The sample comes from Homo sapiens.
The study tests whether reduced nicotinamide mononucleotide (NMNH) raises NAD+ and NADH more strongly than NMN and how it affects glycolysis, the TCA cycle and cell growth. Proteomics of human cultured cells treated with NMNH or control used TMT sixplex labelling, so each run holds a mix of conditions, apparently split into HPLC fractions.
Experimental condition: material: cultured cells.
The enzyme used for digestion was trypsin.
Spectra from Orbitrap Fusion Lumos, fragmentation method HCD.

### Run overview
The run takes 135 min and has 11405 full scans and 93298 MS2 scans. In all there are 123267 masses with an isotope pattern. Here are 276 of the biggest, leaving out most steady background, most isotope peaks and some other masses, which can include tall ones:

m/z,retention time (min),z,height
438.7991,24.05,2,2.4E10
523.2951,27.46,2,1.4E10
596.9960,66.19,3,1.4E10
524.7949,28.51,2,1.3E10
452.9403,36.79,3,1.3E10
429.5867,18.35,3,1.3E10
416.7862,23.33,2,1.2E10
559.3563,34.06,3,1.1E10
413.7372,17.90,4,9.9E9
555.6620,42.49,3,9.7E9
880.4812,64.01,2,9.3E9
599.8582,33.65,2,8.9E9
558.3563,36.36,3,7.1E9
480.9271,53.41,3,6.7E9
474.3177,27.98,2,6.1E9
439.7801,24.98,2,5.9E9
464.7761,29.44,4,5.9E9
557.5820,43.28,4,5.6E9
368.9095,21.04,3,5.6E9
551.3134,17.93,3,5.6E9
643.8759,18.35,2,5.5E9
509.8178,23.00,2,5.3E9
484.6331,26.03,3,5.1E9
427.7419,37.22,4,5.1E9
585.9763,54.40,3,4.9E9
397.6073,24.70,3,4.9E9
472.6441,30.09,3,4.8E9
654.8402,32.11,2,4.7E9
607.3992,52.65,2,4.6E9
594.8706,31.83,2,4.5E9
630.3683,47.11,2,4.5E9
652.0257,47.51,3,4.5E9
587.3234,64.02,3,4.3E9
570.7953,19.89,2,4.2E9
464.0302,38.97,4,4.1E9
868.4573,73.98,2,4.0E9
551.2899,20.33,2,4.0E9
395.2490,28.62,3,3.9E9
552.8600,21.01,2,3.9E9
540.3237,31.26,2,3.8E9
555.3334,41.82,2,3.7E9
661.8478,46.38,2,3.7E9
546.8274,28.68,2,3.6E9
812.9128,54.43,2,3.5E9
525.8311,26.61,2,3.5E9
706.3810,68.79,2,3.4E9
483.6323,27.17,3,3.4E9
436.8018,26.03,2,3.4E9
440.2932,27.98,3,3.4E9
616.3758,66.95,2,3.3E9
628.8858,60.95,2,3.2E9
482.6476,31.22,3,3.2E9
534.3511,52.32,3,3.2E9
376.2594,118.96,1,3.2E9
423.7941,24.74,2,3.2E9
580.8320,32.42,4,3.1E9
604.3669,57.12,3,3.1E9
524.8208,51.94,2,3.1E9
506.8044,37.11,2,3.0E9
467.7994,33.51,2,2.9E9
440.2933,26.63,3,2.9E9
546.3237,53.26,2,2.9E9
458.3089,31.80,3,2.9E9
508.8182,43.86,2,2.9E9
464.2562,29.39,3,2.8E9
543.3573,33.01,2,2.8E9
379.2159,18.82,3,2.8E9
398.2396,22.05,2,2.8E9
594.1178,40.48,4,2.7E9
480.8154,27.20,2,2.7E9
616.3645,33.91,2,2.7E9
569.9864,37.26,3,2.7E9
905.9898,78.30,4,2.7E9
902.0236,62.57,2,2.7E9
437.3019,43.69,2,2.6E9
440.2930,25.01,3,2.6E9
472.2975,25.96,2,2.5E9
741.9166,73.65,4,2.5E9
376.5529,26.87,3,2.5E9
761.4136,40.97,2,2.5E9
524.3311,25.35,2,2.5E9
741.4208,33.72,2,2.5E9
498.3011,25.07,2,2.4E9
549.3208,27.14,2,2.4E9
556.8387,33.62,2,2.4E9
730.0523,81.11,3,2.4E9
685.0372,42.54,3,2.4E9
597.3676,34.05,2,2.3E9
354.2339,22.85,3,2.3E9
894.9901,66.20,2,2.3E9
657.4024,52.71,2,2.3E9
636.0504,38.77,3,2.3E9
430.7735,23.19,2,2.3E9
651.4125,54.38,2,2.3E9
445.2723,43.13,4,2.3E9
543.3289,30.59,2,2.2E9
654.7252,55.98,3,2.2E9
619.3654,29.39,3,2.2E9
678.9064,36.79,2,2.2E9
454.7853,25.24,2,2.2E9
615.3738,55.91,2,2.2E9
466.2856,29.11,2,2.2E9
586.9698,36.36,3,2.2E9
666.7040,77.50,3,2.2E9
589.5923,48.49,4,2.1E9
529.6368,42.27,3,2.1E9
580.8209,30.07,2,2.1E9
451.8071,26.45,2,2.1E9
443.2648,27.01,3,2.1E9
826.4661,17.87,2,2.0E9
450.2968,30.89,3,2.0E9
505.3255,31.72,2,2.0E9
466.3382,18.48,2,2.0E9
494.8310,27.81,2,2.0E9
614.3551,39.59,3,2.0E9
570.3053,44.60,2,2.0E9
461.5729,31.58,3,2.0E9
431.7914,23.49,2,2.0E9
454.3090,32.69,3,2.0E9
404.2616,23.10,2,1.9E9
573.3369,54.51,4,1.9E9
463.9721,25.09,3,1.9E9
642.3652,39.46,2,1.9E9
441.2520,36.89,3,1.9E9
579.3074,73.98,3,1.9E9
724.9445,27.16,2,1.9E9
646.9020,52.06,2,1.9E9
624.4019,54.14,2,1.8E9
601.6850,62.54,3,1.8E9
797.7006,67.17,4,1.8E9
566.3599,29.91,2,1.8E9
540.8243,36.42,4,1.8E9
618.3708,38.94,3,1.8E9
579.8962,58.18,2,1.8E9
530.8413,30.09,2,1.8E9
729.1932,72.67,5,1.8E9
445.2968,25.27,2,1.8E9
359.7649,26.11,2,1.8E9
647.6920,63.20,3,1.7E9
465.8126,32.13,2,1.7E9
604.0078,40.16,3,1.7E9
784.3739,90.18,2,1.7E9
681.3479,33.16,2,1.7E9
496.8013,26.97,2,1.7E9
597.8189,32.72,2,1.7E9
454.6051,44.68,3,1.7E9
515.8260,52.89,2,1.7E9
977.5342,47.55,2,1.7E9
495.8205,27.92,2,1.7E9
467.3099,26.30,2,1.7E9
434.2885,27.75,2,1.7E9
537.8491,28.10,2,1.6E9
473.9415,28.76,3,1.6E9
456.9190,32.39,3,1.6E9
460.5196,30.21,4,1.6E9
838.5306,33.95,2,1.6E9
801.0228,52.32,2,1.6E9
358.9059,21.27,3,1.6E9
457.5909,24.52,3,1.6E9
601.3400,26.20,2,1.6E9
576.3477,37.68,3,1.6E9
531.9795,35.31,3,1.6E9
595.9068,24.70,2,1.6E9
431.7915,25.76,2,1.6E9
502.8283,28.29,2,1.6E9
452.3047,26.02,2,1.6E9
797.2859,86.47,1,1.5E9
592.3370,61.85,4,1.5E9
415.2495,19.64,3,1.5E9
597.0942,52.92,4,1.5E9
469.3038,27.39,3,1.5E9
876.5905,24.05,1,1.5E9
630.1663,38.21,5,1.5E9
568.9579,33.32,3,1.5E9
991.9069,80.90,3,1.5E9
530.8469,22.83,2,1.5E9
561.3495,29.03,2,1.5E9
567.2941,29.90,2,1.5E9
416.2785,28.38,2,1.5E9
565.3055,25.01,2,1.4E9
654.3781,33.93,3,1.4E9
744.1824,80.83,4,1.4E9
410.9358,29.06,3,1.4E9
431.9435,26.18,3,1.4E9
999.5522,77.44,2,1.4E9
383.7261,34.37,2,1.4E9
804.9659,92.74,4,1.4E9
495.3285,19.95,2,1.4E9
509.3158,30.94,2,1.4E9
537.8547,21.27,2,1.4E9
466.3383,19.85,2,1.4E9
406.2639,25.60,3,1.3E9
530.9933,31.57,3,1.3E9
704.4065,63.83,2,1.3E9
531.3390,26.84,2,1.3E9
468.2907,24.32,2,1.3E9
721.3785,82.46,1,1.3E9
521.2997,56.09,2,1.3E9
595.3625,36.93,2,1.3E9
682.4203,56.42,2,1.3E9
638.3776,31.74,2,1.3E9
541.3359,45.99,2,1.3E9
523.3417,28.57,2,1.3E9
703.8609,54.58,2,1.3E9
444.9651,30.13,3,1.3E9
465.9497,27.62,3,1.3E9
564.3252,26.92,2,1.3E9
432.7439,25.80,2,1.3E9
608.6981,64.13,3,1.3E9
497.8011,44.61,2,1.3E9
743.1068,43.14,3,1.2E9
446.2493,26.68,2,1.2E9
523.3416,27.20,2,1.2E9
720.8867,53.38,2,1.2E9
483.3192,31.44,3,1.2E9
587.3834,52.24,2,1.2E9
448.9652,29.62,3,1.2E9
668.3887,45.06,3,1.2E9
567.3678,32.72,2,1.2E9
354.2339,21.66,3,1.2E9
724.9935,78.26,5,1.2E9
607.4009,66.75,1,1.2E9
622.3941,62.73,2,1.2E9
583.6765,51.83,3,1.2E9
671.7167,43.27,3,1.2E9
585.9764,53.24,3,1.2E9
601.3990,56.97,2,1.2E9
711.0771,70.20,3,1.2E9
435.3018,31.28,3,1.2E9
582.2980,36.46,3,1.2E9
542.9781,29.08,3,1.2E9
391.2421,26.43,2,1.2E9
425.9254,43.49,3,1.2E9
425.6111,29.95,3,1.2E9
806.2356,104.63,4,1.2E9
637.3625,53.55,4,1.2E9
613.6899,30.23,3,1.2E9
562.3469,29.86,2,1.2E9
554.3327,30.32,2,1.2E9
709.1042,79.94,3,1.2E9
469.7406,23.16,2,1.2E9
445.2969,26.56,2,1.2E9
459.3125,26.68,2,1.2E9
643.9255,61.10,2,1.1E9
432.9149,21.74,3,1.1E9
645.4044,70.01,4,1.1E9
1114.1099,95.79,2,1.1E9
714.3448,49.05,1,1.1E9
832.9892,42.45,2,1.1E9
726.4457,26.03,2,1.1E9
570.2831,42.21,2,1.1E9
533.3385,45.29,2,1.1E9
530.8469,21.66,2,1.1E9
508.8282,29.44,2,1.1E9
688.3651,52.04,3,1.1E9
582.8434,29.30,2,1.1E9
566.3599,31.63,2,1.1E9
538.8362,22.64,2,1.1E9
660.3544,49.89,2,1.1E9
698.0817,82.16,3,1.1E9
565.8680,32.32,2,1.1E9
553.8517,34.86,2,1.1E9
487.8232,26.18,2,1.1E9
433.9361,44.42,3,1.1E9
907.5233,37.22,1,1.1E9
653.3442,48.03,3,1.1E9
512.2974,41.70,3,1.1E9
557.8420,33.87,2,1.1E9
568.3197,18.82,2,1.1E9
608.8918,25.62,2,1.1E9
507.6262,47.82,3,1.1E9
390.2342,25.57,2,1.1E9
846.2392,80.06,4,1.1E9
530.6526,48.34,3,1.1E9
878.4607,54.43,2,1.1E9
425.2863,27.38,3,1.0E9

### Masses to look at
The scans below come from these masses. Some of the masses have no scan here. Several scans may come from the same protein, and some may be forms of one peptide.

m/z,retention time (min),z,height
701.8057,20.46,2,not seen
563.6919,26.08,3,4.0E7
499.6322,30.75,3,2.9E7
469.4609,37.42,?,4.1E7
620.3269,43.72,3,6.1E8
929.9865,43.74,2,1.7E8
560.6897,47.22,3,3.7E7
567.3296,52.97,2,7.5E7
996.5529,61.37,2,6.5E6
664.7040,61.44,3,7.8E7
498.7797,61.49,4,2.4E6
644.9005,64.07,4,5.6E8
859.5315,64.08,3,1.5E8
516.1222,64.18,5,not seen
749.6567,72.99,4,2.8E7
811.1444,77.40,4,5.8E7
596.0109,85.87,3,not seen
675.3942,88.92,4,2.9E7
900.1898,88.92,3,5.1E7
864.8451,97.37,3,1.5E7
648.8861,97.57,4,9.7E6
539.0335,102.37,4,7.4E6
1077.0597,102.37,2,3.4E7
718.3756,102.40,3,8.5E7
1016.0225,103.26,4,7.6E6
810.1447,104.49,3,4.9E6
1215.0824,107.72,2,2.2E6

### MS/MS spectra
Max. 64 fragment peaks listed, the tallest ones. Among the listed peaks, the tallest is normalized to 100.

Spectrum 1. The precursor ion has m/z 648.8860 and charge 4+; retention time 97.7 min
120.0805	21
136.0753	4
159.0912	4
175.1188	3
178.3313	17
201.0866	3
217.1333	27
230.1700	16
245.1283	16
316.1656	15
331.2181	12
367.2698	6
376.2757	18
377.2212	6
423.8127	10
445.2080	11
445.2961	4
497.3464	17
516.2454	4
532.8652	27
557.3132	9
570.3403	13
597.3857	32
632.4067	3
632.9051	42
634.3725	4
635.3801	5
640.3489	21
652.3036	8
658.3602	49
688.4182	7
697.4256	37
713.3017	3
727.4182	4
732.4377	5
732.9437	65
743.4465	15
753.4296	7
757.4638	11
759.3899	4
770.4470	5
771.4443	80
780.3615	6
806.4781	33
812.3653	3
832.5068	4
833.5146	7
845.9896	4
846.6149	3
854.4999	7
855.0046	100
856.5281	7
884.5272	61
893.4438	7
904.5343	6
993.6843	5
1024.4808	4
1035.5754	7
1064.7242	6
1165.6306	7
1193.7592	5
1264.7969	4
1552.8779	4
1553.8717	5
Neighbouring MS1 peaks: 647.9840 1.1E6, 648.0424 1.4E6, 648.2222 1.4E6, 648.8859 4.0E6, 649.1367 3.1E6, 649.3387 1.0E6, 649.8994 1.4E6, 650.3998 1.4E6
Identified fragments: y1 (376.2757), y2^2 (367.2698), y3 (846.6149), y3^2 (423.8127), y4 (993.6843), y4^2 (497.3464), y5 (1064.7242), y5^2 (532.8652), y6 (1193.7592), y6^2 (597.3857), y7 (1264.7969), y7^2 (632.9051), y8^2 (697.4256), y9^2 (732.9437), y10^2 (806.4781), y11^2 (855.0046), y11^3 (570.3403), b1 (331.2181), b3 (557.3132), b4 (658.3602), b5 (771.4443), b6 (884.5272), y8-18^2 (688.4182), b4-18 (640.3489), b5-18 (753.4296), a5 (743.4465), a6 (856.5281), internal AE (201.0866), internal PF-28 (217.1333), internal PF (245.1283), internal PFA (316.1656), internal PFAE (445.2080), internal PFAEA (516.2454), imm. F (120.0805), cleaved tag (230.1700)
Rank 1: [TMT6plex]-TPETLLPFAEAEAFLK[TMT6plex]K[TMT6plex]
Est. probability: 99%

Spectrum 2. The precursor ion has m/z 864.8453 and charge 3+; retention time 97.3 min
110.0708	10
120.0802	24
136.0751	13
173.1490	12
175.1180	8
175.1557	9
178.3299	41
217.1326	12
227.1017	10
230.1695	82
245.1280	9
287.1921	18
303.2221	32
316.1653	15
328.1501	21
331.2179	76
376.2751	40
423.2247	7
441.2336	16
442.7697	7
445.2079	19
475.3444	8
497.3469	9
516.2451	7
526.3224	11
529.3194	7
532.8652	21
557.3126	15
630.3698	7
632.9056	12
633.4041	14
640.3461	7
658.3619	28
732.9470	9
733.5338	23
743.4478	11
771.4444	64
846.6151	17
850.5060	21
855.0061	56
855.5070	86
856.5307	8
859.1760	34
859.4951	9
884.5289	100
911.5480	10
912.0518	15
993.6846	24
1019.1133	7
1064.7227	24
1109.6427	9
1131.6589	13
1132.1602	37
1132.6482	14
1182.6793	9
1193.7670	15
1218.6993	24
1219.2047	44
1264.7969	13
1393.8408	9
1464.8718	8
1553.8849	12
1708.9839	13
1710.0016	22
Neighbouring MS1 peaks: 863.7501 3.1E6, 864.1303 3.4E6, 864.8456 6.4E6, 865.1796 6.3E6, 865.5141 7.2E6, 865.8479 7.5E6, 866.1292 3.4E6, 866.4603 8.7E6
The same neutral mass as scan 1, at another charge and at about the same time. Shared peaks include that scan's y4^2, y5, y5^2, y6, y7, y7^2, y9^2 and y11^2.
Identified fragments: y1 (376.2751), y2 (733.5338), y3 (846.6151), y4 (993.6846), y4^2 (497.3469), y5 (1064.7227), y5^2 (532.8652), y6 (1193.7670), y7 (1264.7969), y7^2 (632.9056), y8 (1393.8408), y9 (1464.8718), y9^2 (732.9470), y11^2 (855.0061), y12^2 (911.5480), y16^2 (1131.6589), b1 (331.2179), b3 (557.3126), b4 (658.3619), b5 (771.4444), b6 (884.5289), b4-18 (640.3461), a1 (303.2221), a3 (529.3194), a4 (630.3698), a5 (743.4478), a6 (856.5307), parent-17^3 (859.1760), internal PF-28 (217.1326), internal PE (227.1017), internal PF (245.1280), internal PFA (316.1653), internal PET (328.1501), internal PETL (441.2336), internal PFAE (445.2079), internal PFAEA (516.2451), imm. F (120.0802), cleaved tag (230.1695), y7^2 13C (633.4041), y11^2 13C (855.5070), y12^2 13C (912.0518)
Rank 1: [TMT6plex]-TPETLLPFAEAEAFLK[TMT6plex]K[TMT6plex]
Est. probability: 99%

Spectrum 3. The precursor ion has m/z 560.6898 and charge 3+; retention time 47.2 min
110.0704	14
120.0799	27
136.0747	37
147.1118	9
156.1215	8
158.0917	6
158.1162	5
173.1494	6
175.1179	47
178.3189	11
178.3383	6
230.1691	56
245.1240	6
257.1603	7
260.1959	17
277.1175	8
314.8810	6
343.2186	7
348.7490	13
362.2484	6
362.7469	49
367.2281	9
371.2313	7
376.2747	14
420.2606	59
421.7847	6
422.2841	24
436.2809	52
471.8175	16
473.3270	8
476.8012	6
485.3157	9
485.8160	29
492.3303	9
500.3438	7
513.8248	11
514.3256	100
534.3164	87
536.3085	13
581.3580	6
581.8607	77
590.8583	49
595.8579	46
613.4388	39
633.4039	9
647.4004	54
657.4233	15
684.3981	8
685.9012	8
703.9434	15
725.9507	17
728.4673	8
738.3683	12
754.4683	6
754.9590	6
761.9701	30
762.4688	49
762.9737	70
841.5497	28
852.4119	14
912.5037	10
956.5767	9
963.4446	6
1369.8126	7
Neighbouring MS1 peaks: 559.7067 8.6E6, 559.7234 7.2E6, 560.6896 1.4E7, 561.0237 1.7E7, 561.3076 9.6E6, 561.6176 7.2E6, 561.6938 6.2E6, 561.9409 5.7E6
Identified fragments: y1 (175.1179), y5 (613.4388), y6 (728.4673), y7 (841.5497), y8 (956.5767), y9^2 (657.4233), b1 (367.2281), b2^2 (362.7469), b3^2 (420.2606), b4^2 (476.8012), b5^2 (534.3164), b6^2 (590.8583), b7^2 (647.4004), b8^2 (703.9434), y1-17 (158.0917), y2-17 (257.1603), imm. H (110.0704), cleaved tag (230.1691)
Rank 1: [TMT6plex]-HK[TMT6plex]DIDILIVR
Est. probability: 99%

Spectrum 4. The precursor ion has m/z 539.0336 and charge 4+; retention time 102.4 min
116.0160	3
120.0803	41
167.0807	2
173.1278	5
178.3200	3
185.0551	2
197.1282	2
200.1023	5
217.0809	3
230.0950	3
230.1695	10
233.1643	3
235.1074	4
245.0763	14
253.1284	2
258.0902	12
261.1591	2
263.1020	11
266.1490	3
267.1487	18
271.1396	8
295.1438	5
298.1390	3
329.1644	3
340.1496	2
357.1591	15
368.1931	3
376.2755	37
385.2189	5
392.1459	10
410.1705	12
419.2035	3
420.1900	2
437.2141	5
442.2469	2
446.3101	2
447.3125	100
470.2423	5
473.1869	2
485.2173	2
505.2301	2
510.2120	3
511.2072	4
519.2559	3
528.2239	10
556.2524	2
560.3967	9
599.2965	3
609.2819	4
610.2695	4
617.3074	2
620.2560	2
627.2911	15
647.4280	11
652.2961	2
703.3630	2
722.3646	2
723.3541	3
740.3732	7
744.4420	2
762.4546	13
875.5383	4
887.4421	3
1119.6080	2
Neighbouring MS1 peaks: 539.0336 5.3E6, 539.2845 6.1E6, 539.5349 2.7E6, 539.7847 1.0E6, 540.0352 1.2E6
Identified fragments: y1 (376.2755), y2 (447.3125), y3 (560.3967), y4 (647.4280), y5 (762.4546), y6 (875.5383), y8 (1119.6080), b2 (200.1023), b3 (271.1396), b4 (368.1931), b5 (528.2239), b6 (627.2911), b7 (740.3732), b8 (887.4421), y5-18 (744.4420), b3-18 (253.1284), b5-18 (510.2120), b6-18 (609.2819), b6-17 (610.2695), b7-18 (722.3646), b7-17 (723.3541), a6 (599.2965), internal DE-28 (217.0809), internal PC[Carbamidomethyl]-28 (230.0950), internal LF-28 (233.1643), internal FD-28 (235.1074), internal DE (245.0763), internal PC[Carbamidomethyl] (258.0902), internal LF (261.1591), internal FD (263.1020), internal FF-28 (267.1487), internal FF (295.1438), internal PC[Carbamidomethyl]V (357.1591), internal FDE (392.1459), internal FFD (410.1705), internal PC[Carbamidomethyl]VL (470.2423), internal DELD (473.1869), internal FDEL (505.2301), internal PC[Carbamidomethyl]VLF (617.3074), imm. F (120.0803), cleaved tag (230.1695)
Rank 1: QAAPC[Carbamidomethyl]VLFFDELDSIAK[TMT6plex]
Est. probability: 99%

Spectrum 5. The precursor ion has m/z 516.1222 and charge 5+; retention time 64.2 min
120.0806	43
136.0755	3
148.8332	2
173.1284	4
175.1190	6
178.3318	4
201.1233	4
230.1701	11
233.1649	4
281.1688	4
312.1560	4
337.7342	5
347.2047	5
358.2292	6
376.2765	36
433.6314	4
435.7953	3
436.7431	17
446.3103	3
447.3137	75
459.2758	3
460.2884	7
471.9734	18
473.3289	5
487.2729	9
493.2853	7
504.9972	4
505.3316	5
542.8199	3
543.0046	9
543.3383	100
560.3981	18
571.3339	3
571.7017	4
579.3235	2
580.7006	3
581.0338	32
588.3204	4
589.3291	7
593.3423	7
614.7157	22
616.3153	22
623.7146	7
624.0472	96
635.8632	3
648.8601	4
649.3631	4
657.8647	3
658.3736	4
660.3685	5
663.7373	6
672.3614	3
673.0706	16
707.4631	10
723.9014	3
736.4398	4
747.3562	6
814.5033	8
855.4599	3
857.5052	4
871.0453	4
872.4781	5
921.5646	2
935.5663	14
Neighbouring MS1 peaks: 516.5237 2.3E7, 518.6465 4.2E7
Identified fragments: y1 (376.2765), y2 (447.3137), y3 (560.3981), y4 (707.4631), b2^2 (337.7342), b4^2 (435.7953), b6^3 (433.6314), b7^3 (471.9734), b8^3 (504.9972), b9^2 (814.5033), b9^3 (543.3383), b10^2 (871.0453), b10^3 (581.0338), b11^2 (935.5663), b11^3 (624.0472), b12^3 (673.0706), imm. F (120.0806), cleaved tag (230.1701), b8^3 13C (505.3316)
Rank 1: [TMT6plex]-K[TMT6plex]SPVAK[TMT6plex]DVDLEFLAK[TMT6plex]
Est. probability: 99%

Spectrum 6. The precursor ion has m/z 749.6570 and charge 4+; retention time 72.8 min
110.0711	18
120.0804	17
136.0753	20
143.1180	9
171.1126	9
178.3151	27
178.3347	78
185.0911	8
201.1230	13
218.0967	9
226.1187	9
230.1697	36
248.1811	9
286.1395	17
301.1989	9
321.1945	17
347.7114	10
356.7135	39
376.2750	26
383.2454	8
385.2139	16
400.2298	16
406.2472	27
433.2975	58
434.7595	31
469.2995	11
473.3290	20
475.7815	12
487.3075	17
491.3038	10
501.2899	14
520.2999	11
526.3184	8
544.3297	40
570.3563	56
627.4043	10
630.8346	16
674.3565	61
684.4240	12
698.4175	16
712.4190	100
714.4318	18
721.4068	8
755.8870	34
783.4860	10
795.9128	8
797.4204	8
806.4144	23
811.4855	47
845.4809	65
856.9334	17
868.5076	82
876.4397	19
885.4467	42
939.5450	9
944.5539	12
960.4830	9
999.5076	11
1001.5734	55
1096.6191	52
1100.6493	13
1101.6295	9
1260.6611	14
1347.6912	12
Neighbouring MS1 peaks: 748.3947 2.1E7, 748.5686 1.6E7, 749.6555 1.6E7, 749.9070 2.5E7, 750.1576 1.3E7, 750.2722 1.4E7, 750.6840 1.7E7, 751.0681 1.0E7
Identified fragments: none
Rank 1: unknown

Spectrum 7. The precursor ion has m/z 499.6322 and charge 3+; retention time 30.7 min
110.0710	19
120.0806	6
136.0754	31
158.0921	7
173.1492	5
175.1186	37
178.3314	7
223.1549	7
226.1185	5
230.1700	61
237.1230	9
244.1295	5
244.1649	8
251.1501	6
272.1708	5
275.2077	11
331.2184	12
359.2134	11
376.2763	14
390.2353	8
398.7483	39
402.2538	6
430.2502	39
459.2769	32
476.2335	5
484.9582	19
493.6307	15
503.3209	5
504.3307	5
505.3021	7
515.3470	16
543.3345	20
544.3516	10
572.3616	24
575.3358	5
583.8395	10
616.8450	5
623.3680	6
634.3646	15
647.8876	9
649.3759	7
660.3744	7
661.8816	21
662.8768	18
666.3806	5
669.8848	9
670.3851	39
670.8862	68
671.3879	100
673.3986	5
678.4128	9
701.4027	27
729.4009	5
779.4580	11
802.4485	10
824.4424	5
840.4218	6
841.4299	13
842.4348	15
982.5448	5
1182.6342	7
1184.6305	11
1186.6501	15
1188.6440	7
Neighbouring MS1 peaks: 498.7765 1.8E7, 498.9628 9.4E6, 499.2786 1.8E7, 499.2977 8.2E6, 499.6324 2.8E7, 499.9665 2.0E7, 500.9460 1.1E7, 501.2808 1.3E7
Identified fragments: y1 (175.1186), y4^2 (398.7483), y7^2 (583.8395), b1 (331.2184), b2 (459.2769), b3 (572.3616), b4 (701.4027), b5 (802.4485), b7^2 (661.8816), y1-17 (158.0921), y2-17 (515.3470), y3-17 (678.4128), y4-17 (779.4580), y4-17^2 (390.2353), parent-18^3 (493.6307), imm. Y (136.0754), cleaved tag (230.1700)
Rank 1: [TMT6plex]-TQLETYK[TMT6plex]R
Est. probability: 99%

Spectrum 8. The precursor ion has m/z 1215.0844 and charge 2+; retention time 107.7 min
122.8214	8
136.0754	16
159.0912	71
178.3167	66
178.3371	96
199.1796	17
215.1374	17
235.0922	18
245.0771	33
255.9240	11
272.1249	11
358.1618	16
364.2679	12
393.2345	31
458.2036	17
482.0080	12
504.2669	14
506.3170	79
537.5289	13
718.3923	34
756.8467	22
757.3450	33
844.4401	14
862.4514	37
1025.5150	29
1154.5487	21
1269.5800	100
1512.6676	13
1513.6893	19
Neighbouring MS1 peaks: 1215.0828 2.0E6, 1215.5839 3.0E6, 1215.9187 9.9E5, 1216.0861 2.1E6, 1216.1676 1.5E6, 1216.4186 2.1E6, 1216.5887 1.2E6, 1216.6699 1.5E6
Identified fragments: y2 (235.0922), b1 (393.2345), b2 (506.3170), b4 (718.3923), b6 (862.4514), b7 (1025.5150), b8 (1154.5487), b9 (1269.5800), b11 (1512.6676), b6-18 (844.4401), internal IT (215.1374), internal ED (245.0771), internal GVD (272.1249), internal DEL (358.1618), internal DWGV (458.2036), imm. Y (136.0754), imm. W (159.0912)
Rank 1: [TMT6plex]-YLPDGSYEDWGVDELIITD
Est. probability: 99%

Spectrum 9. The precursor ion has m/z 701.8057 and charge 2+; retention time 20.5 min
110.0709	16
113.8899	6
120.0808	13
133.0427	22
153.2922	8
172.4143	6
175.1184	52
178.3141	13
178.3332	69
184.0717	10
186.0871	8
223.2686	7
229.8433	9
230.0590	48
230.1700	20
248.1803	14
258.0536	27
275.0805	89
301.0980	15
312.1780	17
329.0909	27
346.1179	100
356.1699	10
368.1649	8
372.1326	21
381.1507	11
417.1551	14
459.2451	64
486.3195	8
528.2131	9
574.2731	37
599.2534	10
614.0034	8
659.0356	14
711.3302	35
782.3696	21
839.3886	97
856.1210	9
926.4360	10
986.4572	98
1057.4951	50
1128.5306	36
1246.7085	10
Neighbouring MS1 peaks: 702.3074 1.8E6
Identified fragments: y1 (175.1184), y2 (312.1780), y3 (459.2451), y4 (574.2731), y5 (711.3302), y6 (782.3696), y7 (839.3886), y8 (986.4572), y9 (1057.4951), y10 (1128.5306), b2 (275.0805), b3 (346.1179), b4 (417.1551), b2-17 (258.0536), b3-17 (329.0909), a1 (133.0427), internal NA (186.0871), internal GAHD (381.1507), imm. H (110.0709), imm. F (120.0808)
Rank 1: C[Carbamidomethyl]NAAFGAHDFHR
Est. probability: 99%

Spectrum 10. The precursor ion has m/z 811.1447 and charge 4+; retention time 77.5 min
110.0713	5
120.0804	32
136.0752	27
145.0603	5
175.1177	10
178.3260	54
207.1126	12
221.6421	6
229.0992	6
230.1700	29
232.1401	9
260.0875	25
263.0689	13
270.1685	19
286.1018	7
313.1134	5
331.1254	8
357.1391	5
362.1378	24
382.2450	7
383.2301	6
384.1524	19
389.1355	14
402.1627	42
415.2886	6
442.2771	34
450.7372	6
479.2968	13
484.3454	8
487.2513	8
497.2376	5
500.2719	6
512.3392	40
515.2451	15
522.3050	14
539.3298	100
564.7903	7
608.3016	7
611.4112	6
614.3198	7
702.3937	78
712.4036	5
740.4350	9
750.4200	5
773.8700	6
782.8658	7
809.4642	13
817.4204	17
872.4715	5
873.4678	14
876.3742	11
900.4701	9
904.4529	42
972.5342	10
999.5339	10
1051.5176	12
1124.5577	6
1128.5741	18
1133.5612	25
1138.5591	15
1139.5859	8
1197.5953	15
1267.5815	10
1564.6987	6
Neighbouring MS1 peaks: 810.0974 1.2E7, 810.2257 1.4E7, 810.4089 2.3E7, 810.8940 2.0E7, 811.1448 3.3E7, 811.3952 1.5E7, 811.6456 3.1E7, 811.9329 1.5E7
Identified fragments: none
Rank 1: no confident match

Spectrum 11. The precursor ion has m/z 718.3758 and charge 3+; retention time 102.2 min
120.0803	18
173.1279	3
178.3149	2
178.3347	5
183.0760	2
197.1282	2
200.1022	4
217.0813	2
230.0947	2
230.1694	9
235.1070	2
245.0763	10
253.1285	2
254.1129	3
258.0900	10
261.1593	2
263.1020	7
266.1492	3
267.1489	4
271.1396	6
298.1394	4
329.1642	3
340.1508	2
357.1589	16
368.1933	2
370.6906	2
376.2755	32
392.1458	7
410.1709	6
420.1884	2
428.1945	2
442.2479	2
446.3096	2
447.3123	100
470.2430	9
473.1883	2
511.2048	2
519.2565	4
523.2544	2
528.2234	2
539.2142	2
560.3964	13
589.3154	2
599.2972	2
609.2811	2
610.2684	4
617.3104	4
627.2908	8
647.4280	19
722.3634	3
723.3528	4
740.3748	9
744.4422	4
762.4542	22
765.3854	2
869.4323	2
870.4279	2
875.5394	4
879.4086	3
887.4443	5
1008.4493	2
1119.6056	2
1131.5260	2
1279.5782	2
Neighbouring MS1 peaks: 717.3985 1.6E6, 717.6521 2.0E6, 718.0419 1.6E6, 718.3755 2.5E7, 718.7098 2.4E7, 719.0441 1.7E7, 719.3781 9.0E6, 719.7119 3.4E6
Same neutral mass as scan 4, in a different charge state and at about the same time. Recurring here: that scan's b8, y1, y2, y3, y4, y5, y6 and y8.
Identified fragments: y1 (376.2755), y2 (447.3123), y3 (560.3964), y4 (647.4280), y5 (762.4542), y6 (875.5394), y8 (1119.6056), b2 (200.1022), b3 (271.1396), b4 (368.1933), b5 (528.2234), b6 (627.2908), b7 (740.3748), b8 (887.4443), y5-18 (744.4422), b2-17 (183.0760), b3-18 (253.1285), b3-17 (254.1129), b6-18 (609.2811), b6-17 (610.2684), b7-18 (722.3634), b7-17 (723.3528), b8-18 (869.4323), b10-18 (1131.5260), a6 (599.2972), internal DE-28 (217.0813), internal PC[Carbamidomethyl]-28 (230.0947), internal FD-28 (235.1070), internal DE (245.0763), internal PC[Carbamidomethyl] (258.0900), internal LF (261.1593), internal FD (263.1020), internal PC[Carbamidomethyl]V (357.1589), internal FDE (392.1458), internal FFD (410.1709), internal APC[Carbamidomethyl]V (428.1945), internal PC[Carbamidomethyl]VL (470.2430), internal DELD (473.1883), internal LFFD (523.2544), internal FFDE (539.2142), internal PC[Carbamidomethyl]VLF (617.3104), imm. F (120.0803), cleaved tag (230.1694)
Rank 1: QAAPC[Carbamidomethyl]VLFFDELDSIAK[TMT6plex]
Est. probability: 99%

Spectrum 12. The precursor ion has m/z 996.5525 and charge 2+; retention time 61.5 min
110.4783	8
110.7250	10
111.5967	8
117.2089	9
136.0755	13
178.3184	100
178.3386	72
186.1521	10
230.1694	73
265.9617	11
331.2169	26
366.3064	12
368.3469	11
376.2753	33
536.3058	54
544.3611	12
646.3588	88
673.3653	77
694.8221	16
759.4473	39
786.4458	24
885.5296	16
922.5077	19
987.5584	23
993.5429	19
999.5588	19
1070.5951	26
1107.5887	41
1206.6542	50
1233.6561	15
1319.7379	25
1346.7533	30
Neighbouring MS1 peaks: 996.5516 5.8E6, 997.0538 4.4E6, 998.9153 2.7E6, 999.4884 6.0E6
Identified fragments: y1 (376.2753), y2 (536.3058), y3 (673.3653), y4 (786.4458), y6 (999.5588), y7 (1070.5951), y8 (1233.6561), y9 (1346.7533), b1 (331.2169), b4 (646.3588), b5 (759.4473), b6 (922.5077), b7 (993.5429), b8 (1107.5887), b9 (1206.6542), b10 (1319.7379), imm. Y (136.0755), cleaved tag (230.1694)
Rank 1: [TMT6plex]-TSLDLYANVIHC[Carbamidomethyl]K[TMT6plex]
Est. probability: 99%

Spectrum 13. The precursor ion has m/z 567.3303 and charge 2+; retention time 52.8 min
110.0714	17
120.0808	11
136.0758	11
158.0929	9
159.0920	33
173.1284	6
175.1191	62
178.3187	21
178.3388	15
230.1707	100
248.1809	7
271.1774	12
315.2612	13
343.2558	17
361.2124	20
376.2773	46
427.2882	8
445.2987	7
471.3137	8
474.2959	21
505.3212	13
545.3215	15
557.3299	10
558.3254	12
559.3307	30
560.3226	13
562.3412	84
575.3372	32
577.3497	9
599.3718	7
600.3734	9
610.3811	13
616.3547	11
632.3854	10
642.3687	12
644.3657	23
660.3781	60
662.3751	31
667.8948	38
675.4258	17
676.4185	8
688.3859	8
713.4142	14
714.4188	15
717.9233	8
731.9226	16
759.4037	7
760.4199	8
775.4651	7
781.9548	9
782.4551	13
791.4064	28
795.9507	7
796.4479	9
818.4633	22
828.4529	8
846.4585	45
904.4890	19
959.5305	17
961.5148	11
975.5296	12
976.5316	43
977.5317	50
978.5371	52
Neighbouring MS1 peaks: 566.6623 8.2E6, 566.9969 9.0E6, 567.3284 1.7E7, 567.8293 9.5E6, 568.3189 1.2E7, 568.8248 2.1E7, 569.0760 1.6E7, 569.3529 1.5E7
Identified fragments: y1 (175.1191), y4 (575.3372), y6 (791.4064), b1 (343.2558), b3 (559.3307), b4 (660.3781), b5 (846.4585), y1-17 (158.0929), y2-17 (271.1774), b4-18 (642.3687), b5-18 (828.4529), a1 (315.2612), a4 (632.3854), a5 (818.4633), parent-18^2 (558.3254), imm. W (159.0920), cleaved tag (230.1707)
Rank 1: [TMT6plex]-LSETWLR
Est. probability: 70%

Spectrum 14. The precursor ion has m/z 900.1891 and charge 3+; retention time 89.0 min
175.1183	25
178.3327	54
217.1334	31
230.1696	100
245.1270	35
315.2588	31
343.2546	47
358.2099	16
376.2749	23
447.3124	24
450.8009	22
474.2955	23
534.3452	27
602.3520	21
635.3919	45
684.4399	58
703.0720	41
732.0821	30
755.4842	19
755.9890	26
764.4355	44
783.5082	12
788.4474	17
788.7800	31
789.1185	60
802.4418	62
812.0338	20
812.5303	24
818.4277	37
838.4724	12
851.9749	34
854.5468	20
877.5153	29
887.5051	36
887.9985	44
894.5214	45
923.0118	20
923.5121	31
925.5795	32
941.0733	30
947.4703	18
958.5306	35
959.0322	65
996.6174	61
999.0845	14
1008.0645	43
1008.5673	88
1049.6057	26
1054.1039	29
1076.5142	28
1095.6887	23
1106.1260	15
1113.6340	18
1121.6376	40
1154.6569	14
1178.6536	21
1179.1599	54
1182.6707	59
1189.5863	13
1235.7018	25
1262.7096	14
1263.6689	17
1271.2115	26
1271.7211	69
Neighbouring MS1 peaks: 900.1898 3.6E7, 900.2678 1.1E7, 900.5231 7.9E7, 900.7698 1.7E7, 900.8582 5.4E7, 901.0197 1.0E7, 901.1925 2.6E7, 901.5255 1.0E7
Identified fragments: y1 (175.1183), y6 (684.4399), y7 (783.5082), y8 (854.5468), y9 (925.5795), y10 (996.6174), y11 (1095.6887), y13^2 (755.4842), y14^2 (812.0338), y16^2 (941.0733), y20^2 (1178.6536), b1 (343.2546), b2 (474.2955), b3 (602.3520), b5 (818.4277), b6 (947.4703), b7 (1076.5142), b8 (1189.5863), b10^2 (802.4418), b11^2 (851.9749), b13^2 (923.0118), b14^2 (958.5306), b15^2 (1008.0645), b17^2 (1106.1260), y2-17 (245.1270), y3-17 (358.2099), a1 (315.2588), parent-17^3 (894.5214), cleaved tag (230.1696), y13^2 13C (755.9890), y14^2 13C (812.5303), b13^2 13C (923.5121), b14^2 13C (959.0322), b15^2 13C (1008.5673), y20^2 13C (1179.1599)
Rank 1: [TMT6plex]-IMQTDEEIGK[TMT6plex]VAAAVPVIISR
Est. probability: 99%
Probable co-eluting peptide: [TMT6plex]-K[TMT6plex]VVDNTTAK[TMT6plex]EFADSLGIPFLETSAK[TMT6plex] [z=4] - y1 (376.2749), y2 (447.3124), y3 (534.3452), y4 (635.3919), y5 (764.4355), y6 (877.5153), y8 (1121.6376)

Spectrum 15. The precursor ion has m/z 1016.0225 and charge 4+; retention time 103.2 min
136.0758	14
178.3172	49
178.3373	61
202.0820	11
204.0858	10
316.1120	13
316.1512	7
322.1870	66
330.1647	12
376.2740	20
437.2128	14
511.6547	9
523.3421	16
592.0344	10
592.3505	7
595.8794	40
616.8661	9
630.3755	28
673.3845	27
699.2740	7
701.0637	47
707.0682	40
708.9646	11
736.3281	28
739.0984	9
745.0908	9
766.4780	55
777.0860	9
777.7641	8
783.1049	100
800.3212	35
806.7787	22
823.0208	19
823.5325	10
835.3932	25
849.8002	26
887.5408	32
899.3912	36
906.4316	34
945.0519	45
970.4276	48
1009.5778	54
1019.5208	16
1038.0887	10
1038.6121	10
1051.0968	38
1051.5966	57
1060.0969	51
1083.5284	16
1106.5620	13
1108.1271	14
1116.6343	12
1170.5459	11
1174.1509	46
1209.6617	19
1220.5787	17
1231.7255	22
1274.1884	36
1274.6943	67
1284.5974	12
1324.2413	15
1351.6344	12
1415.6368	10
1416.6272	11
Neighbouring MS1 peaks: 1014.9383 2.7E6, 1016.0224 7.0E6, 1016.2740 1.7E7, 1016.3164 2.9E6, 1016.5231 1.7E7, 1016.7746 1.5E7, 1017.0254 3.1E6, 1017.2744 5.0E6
Identified fragments: y2 (322.1870), y3 (437.2128), y5 (699.2740), y6 (800.3212), y7 (899.3912), y8 (970.4276), y9 (1083.5284), y10 (1170.5459), y11 (1284.5974), y12 (1415.6368), b4^2 (595.8794), b6^2 (708.9646), b7^2 (766.4780), b8^2 (823.0208), b9^2 (887.5408), b9^3 (592.0344), b10^2 (945.0519), b10^3 (630.3755), b11^2 (1009.5778), b11^3 (673.3845), b12^2 (1060.0969), b12^3 (707.0682), b13^2 (1116.6343), b14^2 (1174.1509), b14^3 (783.1049), b15^2 (1209.6617), b15^3 (806.7787), b16^2 (1274.1884), b16^3 (849.8002), y6-64 (736.3281), y7-64 (835.3932), y8-64 (906.4316), y9-64 (1019.5208), y12-64 (1351.6344), b12-18^2 (1051.0968), b12-17^2 (1051.5966), b13-17^2 (1108.1271), internal NS (202.0820), internal DAE (316.1120), internal TID (330.1647), b16^2 13C (1274.6943)
Rank 1: [TMT6plex]-K[TMT6plex]K[TMT6plex]MDLIDLEDETIDAEVMNSLAVTM[Oxidation]DDFR
Est. probability: 99%

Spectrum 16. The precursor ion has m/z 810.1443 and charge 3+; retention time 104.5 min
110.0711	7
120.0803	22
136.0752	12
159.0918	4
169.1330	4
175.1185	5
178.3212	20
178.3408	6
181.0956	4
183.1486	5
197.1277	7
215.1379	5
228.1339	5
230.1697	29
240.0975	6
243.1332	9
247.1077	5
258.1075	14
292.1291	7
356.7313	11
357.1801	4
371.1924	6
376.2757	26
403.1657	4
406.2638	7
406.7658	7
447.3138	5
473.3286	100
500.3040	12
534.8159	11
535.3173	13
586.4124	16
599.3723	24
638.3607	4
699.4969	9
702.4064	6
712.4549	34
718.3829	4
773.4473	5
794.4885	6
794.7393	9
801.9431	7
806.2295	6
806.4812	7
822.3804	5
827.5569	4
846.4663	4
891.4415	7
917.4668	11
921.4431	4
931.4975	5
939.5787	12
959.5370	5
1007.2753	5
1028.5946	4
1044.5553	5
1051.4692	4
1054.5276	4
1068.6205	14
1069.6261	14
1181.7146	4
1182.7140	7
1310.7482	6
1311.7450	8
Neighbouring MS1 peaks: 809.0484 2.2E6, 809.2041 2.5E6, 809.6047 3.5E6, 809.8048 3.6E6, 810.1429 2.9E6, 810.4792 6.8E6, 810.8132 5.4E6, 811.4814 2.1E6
Identified fragments: y1 (376.2757), y2 (473.3286), y3 (586.4124), y4 (699.4969), y5 (827.5569), b3 (500.3040), b4 (599.3723), b5 (712.4549), b7 (939.5787), b8 (1068.6205), b9 (1181.7146), b10 (1310.7482), b6-17 (794.4885), internal EL-28 (215.1379), internal QV (228.1339), internal QE-18 (240.0975), internal EL (243.1332), internal QE (258.1075), internal QY (292.1291), internal QEL (371.1924), imm. Y (136.0752), cleaved tag (230.1697), b8 13C (1069.6261), b10 13C (1311.7450)
Rank 1: [TMT6plex]-AAQVLVQELEQYQLLPK[TMT6plex]
Est. probability: 99%

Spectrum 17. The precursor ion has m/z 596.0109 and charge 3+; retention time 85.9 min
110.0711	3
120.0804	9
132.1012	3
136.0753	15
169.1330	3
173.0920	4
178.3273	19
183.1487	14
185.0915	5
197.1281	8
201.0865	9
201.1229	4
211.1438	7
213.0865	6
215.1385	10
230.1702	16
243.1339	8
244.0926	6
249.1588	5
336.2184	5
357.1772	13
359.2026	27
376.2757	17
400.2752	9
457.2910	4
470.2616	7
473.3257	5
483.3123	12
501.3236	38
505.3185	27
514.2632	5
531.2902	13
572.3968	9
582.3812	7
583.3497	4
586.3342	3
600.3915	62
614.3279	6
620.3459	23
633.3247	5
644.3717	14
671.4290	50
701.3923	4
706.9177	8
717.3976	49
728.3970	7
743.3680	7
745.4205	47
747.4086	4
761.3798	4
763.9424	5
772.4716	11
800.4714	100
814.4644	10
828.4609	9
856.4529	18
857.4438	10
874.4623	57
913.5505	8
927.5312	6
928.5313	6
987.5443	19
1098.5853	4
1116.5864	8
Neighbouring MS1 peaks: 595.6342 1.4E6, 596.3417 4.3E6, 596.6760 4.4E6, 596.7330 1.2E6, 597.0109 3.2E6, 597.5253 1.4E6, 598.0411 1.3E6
Identified fragments: y1 (376.2757), y2 (505.3185), y3 (620.3459), y4 (717.3976), y4^2 (359.2026), y6 (927.5312), b3 (357.1772), b4 (470.2616), b5 (583.3497), y10-17^2 (706.9177), y12-17^2 (828.4609), b6-18 (728.3970), a2 (201.1229), imm. Y (136.0753), cleaved tag (230.1702), y6 13C (928.5313)
Rank 1: LDQLIYIPLPDEK[TMT6plex]
Est. probability: 99%

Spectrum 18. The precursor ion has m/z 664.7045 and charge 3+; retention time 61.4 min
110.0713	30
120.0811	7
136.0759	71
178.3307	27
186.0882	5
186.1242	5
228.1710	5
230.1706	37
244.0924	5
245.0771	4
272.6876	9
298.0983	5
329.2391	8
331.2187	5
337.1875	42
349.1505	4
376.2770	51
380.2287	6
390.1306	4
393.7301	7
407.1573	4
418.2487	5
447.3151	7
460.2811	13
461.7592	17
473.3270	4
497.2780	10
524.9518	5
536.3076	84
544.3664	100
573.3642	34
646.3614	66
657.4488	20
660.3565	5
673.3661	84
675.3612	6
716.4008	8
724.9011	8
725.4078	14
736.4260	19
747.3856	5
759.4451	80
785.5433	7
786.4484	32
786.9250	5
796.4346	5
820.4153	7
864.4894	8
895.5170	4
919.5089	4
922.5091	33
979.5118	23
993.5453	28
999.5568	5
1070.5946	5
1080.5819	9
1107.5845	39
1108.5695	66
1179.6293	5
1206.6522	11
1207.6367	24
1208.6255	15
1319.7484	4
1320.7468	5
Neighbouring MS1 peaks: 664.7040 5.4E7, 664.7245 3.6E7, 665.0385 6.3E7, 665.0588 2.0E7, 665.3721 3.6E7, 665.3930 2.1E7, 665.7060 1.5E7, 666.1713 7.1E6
The same neutral mass as scan 12, at another charge and at about the same time. Shared peaks include scan 12's b9, b10, y1, y2, y3, y4, y6 and y7.
Identified fragments: y1 (376.2770), y2 (536.3076), y3 (673.3661), y3^2 (337.1875), y4 (786.4484), y4^2 (393.7301), y6 (999.5568), y7 (1070.5946), b1 (331.2187), b2 (418.2487), b4 (646.3614), b5 (759.4451), b6 (922.5091), b7 (993.5453), b8 (1107.5845), b9 (1206.6522), b10 (1319.7484), internal AN (186.0882), internal HC[Carbamidomethyl] (298.0983), internal YAN (349.1505), imm. H (110.0713), imm. Y (136.0759), cleaved tag (230.1706), b10 13C (1320.7468)
Rank 1: [TMT6plex]-TSLDLYANVIHC[Carbamidomethyl]K[TMT6plex]
Est. probability: 99%

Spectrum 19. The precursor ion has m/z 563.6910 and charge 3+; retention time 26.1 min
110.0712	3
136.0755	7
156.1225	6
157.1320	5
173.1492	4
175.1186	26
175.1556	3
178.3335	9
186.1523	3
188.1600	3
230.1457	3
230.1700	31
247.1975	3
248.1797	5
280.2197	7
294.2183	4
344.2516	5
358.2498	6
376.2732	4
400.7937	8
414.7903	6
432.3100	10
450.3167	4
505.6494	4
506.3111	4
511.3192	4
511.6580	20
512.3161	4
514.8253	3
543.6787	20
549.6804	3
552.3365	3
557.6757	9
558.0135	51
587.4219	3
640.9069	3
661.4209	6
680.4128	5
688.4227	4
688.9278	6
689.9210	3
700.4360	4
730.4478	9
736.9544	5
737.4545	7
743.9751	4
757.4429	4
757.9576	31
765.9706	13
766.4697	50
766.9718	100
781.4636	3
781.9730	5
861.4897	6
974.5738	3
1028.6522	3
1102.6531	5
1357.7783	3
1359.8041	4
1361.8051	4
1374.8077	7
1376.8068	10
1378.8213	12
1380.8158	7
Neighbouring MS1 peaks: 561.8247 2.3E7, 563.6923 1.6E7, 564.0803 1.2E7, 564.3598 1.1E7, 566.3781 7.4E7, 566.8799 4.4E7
Identified fragments: y1 (175.1186), y3 (661.4209), y5 (861.4897), y6 (974.5738), y7 (1102.6531), b1 (587.4219), b1^2 (294.2183), b2^2 (358.2498), b3^2 (414.7903), b5 (1028.6522), b5^2 (514.8253), b5-17^2 (506.3111), parent-17^3 (558.0135), cleaved tag (230.1700)
Rank 1: [TMT6plex]-K[TMT6plex]QLAEK[TMT6plex]ER
Est. probability: 98%

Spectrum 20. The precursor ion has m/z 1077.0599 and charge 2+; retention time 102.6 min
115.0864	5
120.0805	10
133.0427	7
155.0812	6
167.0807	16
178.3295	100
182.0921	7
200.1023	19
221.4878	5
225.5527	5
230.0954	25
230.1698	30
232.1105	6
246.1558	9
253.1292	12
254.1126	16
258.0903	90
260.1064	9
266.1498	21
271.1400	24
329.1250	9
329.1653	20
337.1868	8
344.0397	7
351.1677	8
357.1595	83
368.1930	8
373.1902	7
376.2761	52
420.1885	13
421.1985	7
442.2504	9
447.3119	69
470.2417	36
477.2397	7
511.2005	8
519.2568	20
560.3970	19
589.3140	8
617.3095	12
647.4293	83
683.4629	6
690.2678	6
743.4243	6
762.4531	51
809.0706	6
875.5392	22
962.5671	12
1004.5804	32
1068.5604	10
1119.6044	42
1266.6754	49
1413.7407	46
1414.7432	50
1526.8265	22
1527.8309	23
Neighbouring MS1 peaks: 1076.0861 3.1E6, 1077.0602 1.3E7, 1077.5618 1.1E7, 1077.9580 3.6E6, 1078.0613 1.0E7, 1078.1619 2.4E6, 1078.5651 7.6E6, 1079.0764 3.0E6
Same neutral mass as scan 4, in a different charge state and at about the same time. Recurring here: that scan's b4, y1, y2, y3, y4, y5, y6 and y8.
Identified fragments: y1 (376.2761), y2 (447.3119), y3 (560.3970), y4 (647.4293), y5 (762.4531), y6 (875.5392), y7 (1004.5804), y8 (1119.6044), y9 (1266.6754), y10 (1413.7407), y11 (1526.8265), b2 (200.1023), b3 (271.1400), b4 (368.1930), b2-18 (182.0921), b3-18 (253.1292), b3-17 (254.1126), b4-17 (351.1677), b5-17 (511.2005), internal PC[Carbamidomethyl]-28 (230.0954), internal C[Carbamidomethyl]V-28 (232.1105), internal PC[Carbamidomethyl] (258.0903), internal C[Carbamidomethyl]V (260.1064), internal APC[Carbamidomethyl] (329.1250), internal PC[Carbamidomethyl]V (357.1595), internal C[Carbamidomethyl]VL (373.1902), internal PC[Carbamidomethyl]VL (470.2417), internal PC[Carbamidomethyl]VLF (617.3095), imm. F (120.0805), imm. C(cam) (133.0427), cleaved tag (230.1698), y10 13C (1414.7432), y11 13C (1527.8309)
Rank 1: QAAPC[Carbamidomethyl]VLFFDELDSIAK[TMT6plex]
Est. probability: 99%

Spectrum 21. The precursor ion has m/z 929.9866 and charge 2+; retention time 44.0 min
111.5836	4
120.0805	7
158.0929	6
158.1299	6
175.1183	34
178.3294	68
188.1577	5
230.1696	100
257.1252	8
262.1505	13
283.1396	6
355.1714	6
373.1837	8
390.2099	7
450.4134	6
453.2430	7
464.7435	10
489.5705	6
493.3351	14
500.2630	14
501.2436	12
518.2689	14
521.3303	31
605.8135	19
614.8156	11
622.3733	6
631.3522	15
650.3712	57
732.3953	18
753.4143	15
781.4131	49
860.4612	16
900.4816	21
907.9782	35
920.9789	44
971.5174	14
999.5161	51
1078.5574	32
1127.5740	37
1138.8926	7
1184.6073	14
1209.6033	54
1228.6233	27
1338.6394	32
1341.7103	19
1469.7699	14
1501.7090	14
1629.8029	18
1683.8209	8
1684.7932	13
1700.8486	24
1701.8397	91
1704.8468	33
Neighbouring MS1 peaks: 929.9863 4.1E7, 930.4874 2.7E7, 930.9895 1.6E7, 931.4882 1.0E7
Identified fragments: y1 (175.1183), y2 (262.1505), y3 (390.2099), y4 (518.2689), y5 (631.3522), y6 (732.3953), y7 (860.4612), y9 (1078.5574), y10 (1209.6033), y11 (1338.6394), y12 (1501.7090), b2 (521.3303), b3 (650.3712), b4 (781.4131), b6 (999.5161), b6^2 (500.2630), b7 (1127.5740), b8 (1228.6233), b8^2 (614.8156), b9 (1341.7103), b10 (1469.7699), y1-17 (158.0929), y3-17 (373.1837), y4-17 (501.2436), b8-18^2 (605.8135), a2 (493.3351), a3 (622.3733), a4 (753.4143), a6 (971.5174), parent-18^2 (920.9789), internal QQ (257.1252), imm. F (120.0805), cleaved tag (230.1696)
Rank 1: K[TMT6plex]YEMFAQTLQQSR
Est. probability: 90%
Next best: [TMT6plex]-KYEMFAQTLQQSR [5%]
The peaks do not settle the modification site.

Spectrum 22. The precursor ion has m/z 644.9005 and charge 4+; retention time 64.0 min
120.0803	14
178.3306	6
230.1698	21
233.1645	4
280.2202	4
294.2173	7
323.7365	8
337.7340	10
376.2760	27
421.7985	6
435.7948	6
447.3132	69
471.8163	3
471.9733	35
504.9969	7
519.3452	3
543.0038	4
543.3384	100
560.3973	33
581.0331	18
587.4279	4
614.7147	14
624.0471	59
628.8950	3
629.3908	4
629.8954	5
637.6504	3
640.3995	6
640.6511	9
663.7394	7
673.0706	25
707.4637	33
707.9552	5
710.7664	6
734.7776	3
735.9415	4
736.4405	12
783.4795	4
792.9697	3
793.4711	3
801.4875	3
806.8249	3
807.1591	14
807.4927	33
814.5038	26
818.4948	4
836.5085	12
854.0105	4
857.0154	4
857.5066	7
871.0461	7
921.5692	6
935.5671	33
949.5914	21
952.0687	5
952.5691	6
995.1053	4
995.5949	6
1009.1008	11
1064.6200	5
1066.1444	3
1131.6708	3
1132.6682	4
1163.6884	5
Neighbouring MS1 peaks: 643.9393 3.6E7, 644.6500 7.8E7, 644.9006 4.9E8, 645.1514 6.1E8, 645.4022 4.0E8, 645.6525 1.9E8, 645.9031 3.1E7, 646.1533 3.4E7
Same neutral mass as scan 5, at another charge and at about the same time. The peaks in common include that scan's b10^3, b11^2, b11^3, b12^3, y1, y2, y3 and y4.
Identified fragments: y1 (376.2760), y2 (447.3132), y3 (560.3973), y4 (707.4637), y5 (836.5085), y6 (949.5914), y7 (1064.6200), y8 (1163.6884), y10^2 (818.4948), y11^2 (854.0105), y13^2 (952.0687), y14^2 (995.5949), b1 (587.4279), b1^2 (294.2173), b2^2 (337.7340), b4^2 (435.7948), b7^3 (471.9733), b8^3 (504.9969), b9^2 (814.5038), b9^3 (543.3384), b10^2 (871.0461), b10^3 (581.0331), b11^2 (935.5671), b11^3 (624.0471), b12^2 (1009.1008), b12^3 (673.0706), b13^3 (710.7664), parent-18^4 (640.3995), parent-17^4 (640.6511), imm. F (120.0803), cleaved tag (230.1698), y13^2 13C (952.5691)
Rank 1: [TMT6plex]-K[TMT6plex]SPVAK[TMT6plex]DVDLEFLAK[TMT6plex]
Est. probability: 99%

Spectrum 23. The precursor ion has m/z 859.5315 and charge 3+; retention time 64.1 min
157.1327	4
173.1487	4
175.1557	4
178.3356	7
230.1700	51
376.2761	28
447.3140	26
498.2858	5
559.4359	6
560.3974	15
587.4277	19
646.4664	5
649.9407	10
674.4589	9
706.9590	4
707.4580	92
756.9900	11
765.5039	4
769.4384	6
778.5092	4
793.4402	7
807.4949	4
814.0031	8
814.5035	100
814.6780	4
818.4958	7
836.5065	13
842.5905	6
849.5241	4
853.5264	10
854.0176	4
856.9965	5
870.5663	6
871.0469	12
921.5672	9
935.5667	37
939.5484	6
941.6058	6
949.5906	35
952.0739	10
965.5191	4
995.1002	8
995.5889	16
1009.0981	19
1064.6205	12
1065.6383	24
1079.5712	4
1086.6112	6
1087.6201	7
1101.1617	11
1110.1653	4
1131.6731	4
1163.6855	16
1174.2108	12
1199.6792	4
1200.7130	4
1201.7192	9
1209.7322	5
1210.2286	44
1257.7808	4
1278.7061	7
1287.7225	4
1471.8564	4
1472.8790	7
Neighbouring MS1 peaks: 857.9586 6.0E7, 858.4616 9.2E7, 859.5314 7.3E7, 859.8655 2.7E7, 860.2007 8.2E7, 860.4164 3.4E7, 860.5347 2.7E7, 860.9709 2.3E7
Same neutral mass as scan 22, at another charge and at about the same time. The peaks in common include that scan's y5, y6, y7, y8, y10^2, y11^2, y13^2 and y14^2.
Identified fragments: y1 (376.2761), y2 (447.3140), y3 (560.3974), y4 (707.4580), y5 (836.5065), y6 (949.5906), y7 (1064.6205), y8 (1163.6855), y9 (1278.7061), y10^2 (818.4958), y11^2 (854.0176), y13^2 (952.0739), y14^2 (995.5889), b1 (587.4277), b2 (674.4589), b5 (941.6058), b6^2 (649.9407), b8^2 (756.9900), b9^2 (814.5035), b10^2 (871.0469), b11^2 (935.5667), b12^2 (1009.0981), b13^2 (1065.6383), b14^2 (1101.1617), a1 (559.4359), a2 (646.4664), parent-18^3 (853.5264), cleaved tag (230.1700)
Rank 1: [TMT6plex]-K[TMT6plex]SPVAK[TMT6plex]DVDLEFLAK[TMT6plex]
Est. probability: 99%

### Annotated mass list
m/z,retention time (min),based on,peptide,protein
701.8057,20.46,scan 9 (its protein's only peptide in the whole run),C[Carbamidomethyl]NAAFGAHDFHR,RNF40 (rests on one peptide)
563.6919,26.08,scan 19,[TMT6plex]-K[TMT6plex]QLAEK[TMT6plex]ER,HOOK1
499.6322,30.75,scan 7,[TMT6plex]-TQLETYK[TMT6plex]R,HOOK1
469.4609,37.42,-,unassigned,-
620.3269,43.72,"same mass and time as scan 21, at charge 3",K[TMT6plex]YEMFAQTLQQSR (site uncertain),VCP
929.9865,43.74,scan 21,K[TMT6plex]YEMFAQTLQQSR (site uncertain),VCP
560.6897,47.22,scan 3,[TMT6plex]-HK[TMT6plex]DIDILIVR,IDH3G
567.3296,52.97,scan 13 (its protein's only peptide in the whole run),[TMT6plex]-LSETWLR (uncertain),"TRMT6, if the peptide is right (rests on one peptide)"
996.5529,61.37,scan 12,[TMT6plex]-TSLDLYANVIHC[Carbamidomethyl]K[TMT6plex],IDH3G
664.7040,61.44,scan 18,[TMT6plex]-TSLDLYANVIHC[Carbamidomethyl]K[TMT6plex],IDH3G
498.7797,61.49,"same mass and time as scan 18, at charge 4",[TMT6plex]-TSLDLYANVIHC[Carbamidomethyl]K[TMT6plex],IDH3G
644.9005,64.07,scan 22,[TMT6plex]-K[TMT6plex]SPVAK[TMT6plex]DVDLEFLAK[TMT6plex],VCP
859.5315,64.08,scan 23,[TMT6plex]-K[TMT6plex]SPVAK[TMT6plex]DVDLEFLAK[TMT6plex],VCP
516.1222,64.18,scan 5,[TMT6plex]-K[TMT6plex]SPVAK[TMT6plex]DVDLEFLAK[TMT6plex],VCP
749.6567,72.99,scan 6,unassigned,-
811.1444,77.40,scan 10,unassigned,-
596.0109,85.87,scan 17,LDQLIYIPLPDEK[TMT6plex],VCP
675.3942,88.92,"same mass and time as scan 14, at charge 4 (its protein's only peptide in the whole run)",[TMT6plex]-IMQTDEEIGK[TMT6plex]VAAAVPVIISR,DRAP1 (rests on one peptide)
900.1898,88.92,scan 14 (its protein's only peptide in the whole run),[TMT6plex]-IMQTDEEIGK[TMT6plex]VAAAVPVIISR,DRAP1 (rests on one peptide)
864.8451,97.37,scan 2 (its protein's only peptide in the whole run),[TMT6plex]-TPETLLPFAEAEAFLK[TMT6plex]K[TMT6plex],MAP7D1 (rests on one peptide)
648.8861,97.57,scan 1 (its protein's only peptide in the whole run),[TMT6plex]-TPETLLPFAEAEAFLK[TMT6plex]K[TMT6plex],MAP7D1 (rests on one peptide)
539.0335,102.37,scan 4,QAAPC[Carbamidomethyl]VLFFDELDSIAK[TMT6plex],VCP
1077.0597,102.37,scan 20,QAAPC[Carbamidomethyl]VLFFDELDSIAK[TMT6plex],VCP
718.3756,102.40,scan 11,QAAPC[Carbamidomethyl]VLFFDELDSIAK[TMT6plex],VCP
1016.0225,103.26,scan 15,[TMT6plex]-K[TMT6plex]K[TMT6plex]MDLIDLEDETIDAEVMNSLAVTM[Oxidation]DDFR,VCP
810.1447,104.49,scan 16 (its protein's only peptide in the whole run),[TMT6plex]-AAQVLVQELEQYQLLPK[TMT6plex],BRWD1 (rests on one peptide)
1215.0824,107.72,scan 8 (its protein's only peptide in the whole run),[TMT6plex]-YLPDGSYEDWGVDELIITD,POLR2F (rests on one peptide)

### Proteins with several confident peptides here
- Scans 3, 12 and 18: 2 peptides of Isocitrate dehydrogenase [NAD] subunit gamma, mitochondrial (IDH3G, P51553). These scans cover residues 137-149 and 158-167 of its 393 residues.
- Scans 4, 5, 11, 15, 17, 20, 21, 22 and 23: 5 peptides of Transitional endoplasmic reticulum ATPase (VCP, P55072). These scans cover residues 425-453, 568-584, 639-651, 663-677 and 754-766 of its 806 residues.
- Scans 7 and 19: 2 peptides of Protein Hook homolog 1 (HOOK1, Q9UJC3). These scans cover residues 369-376 and 636-643 of its 728 residues.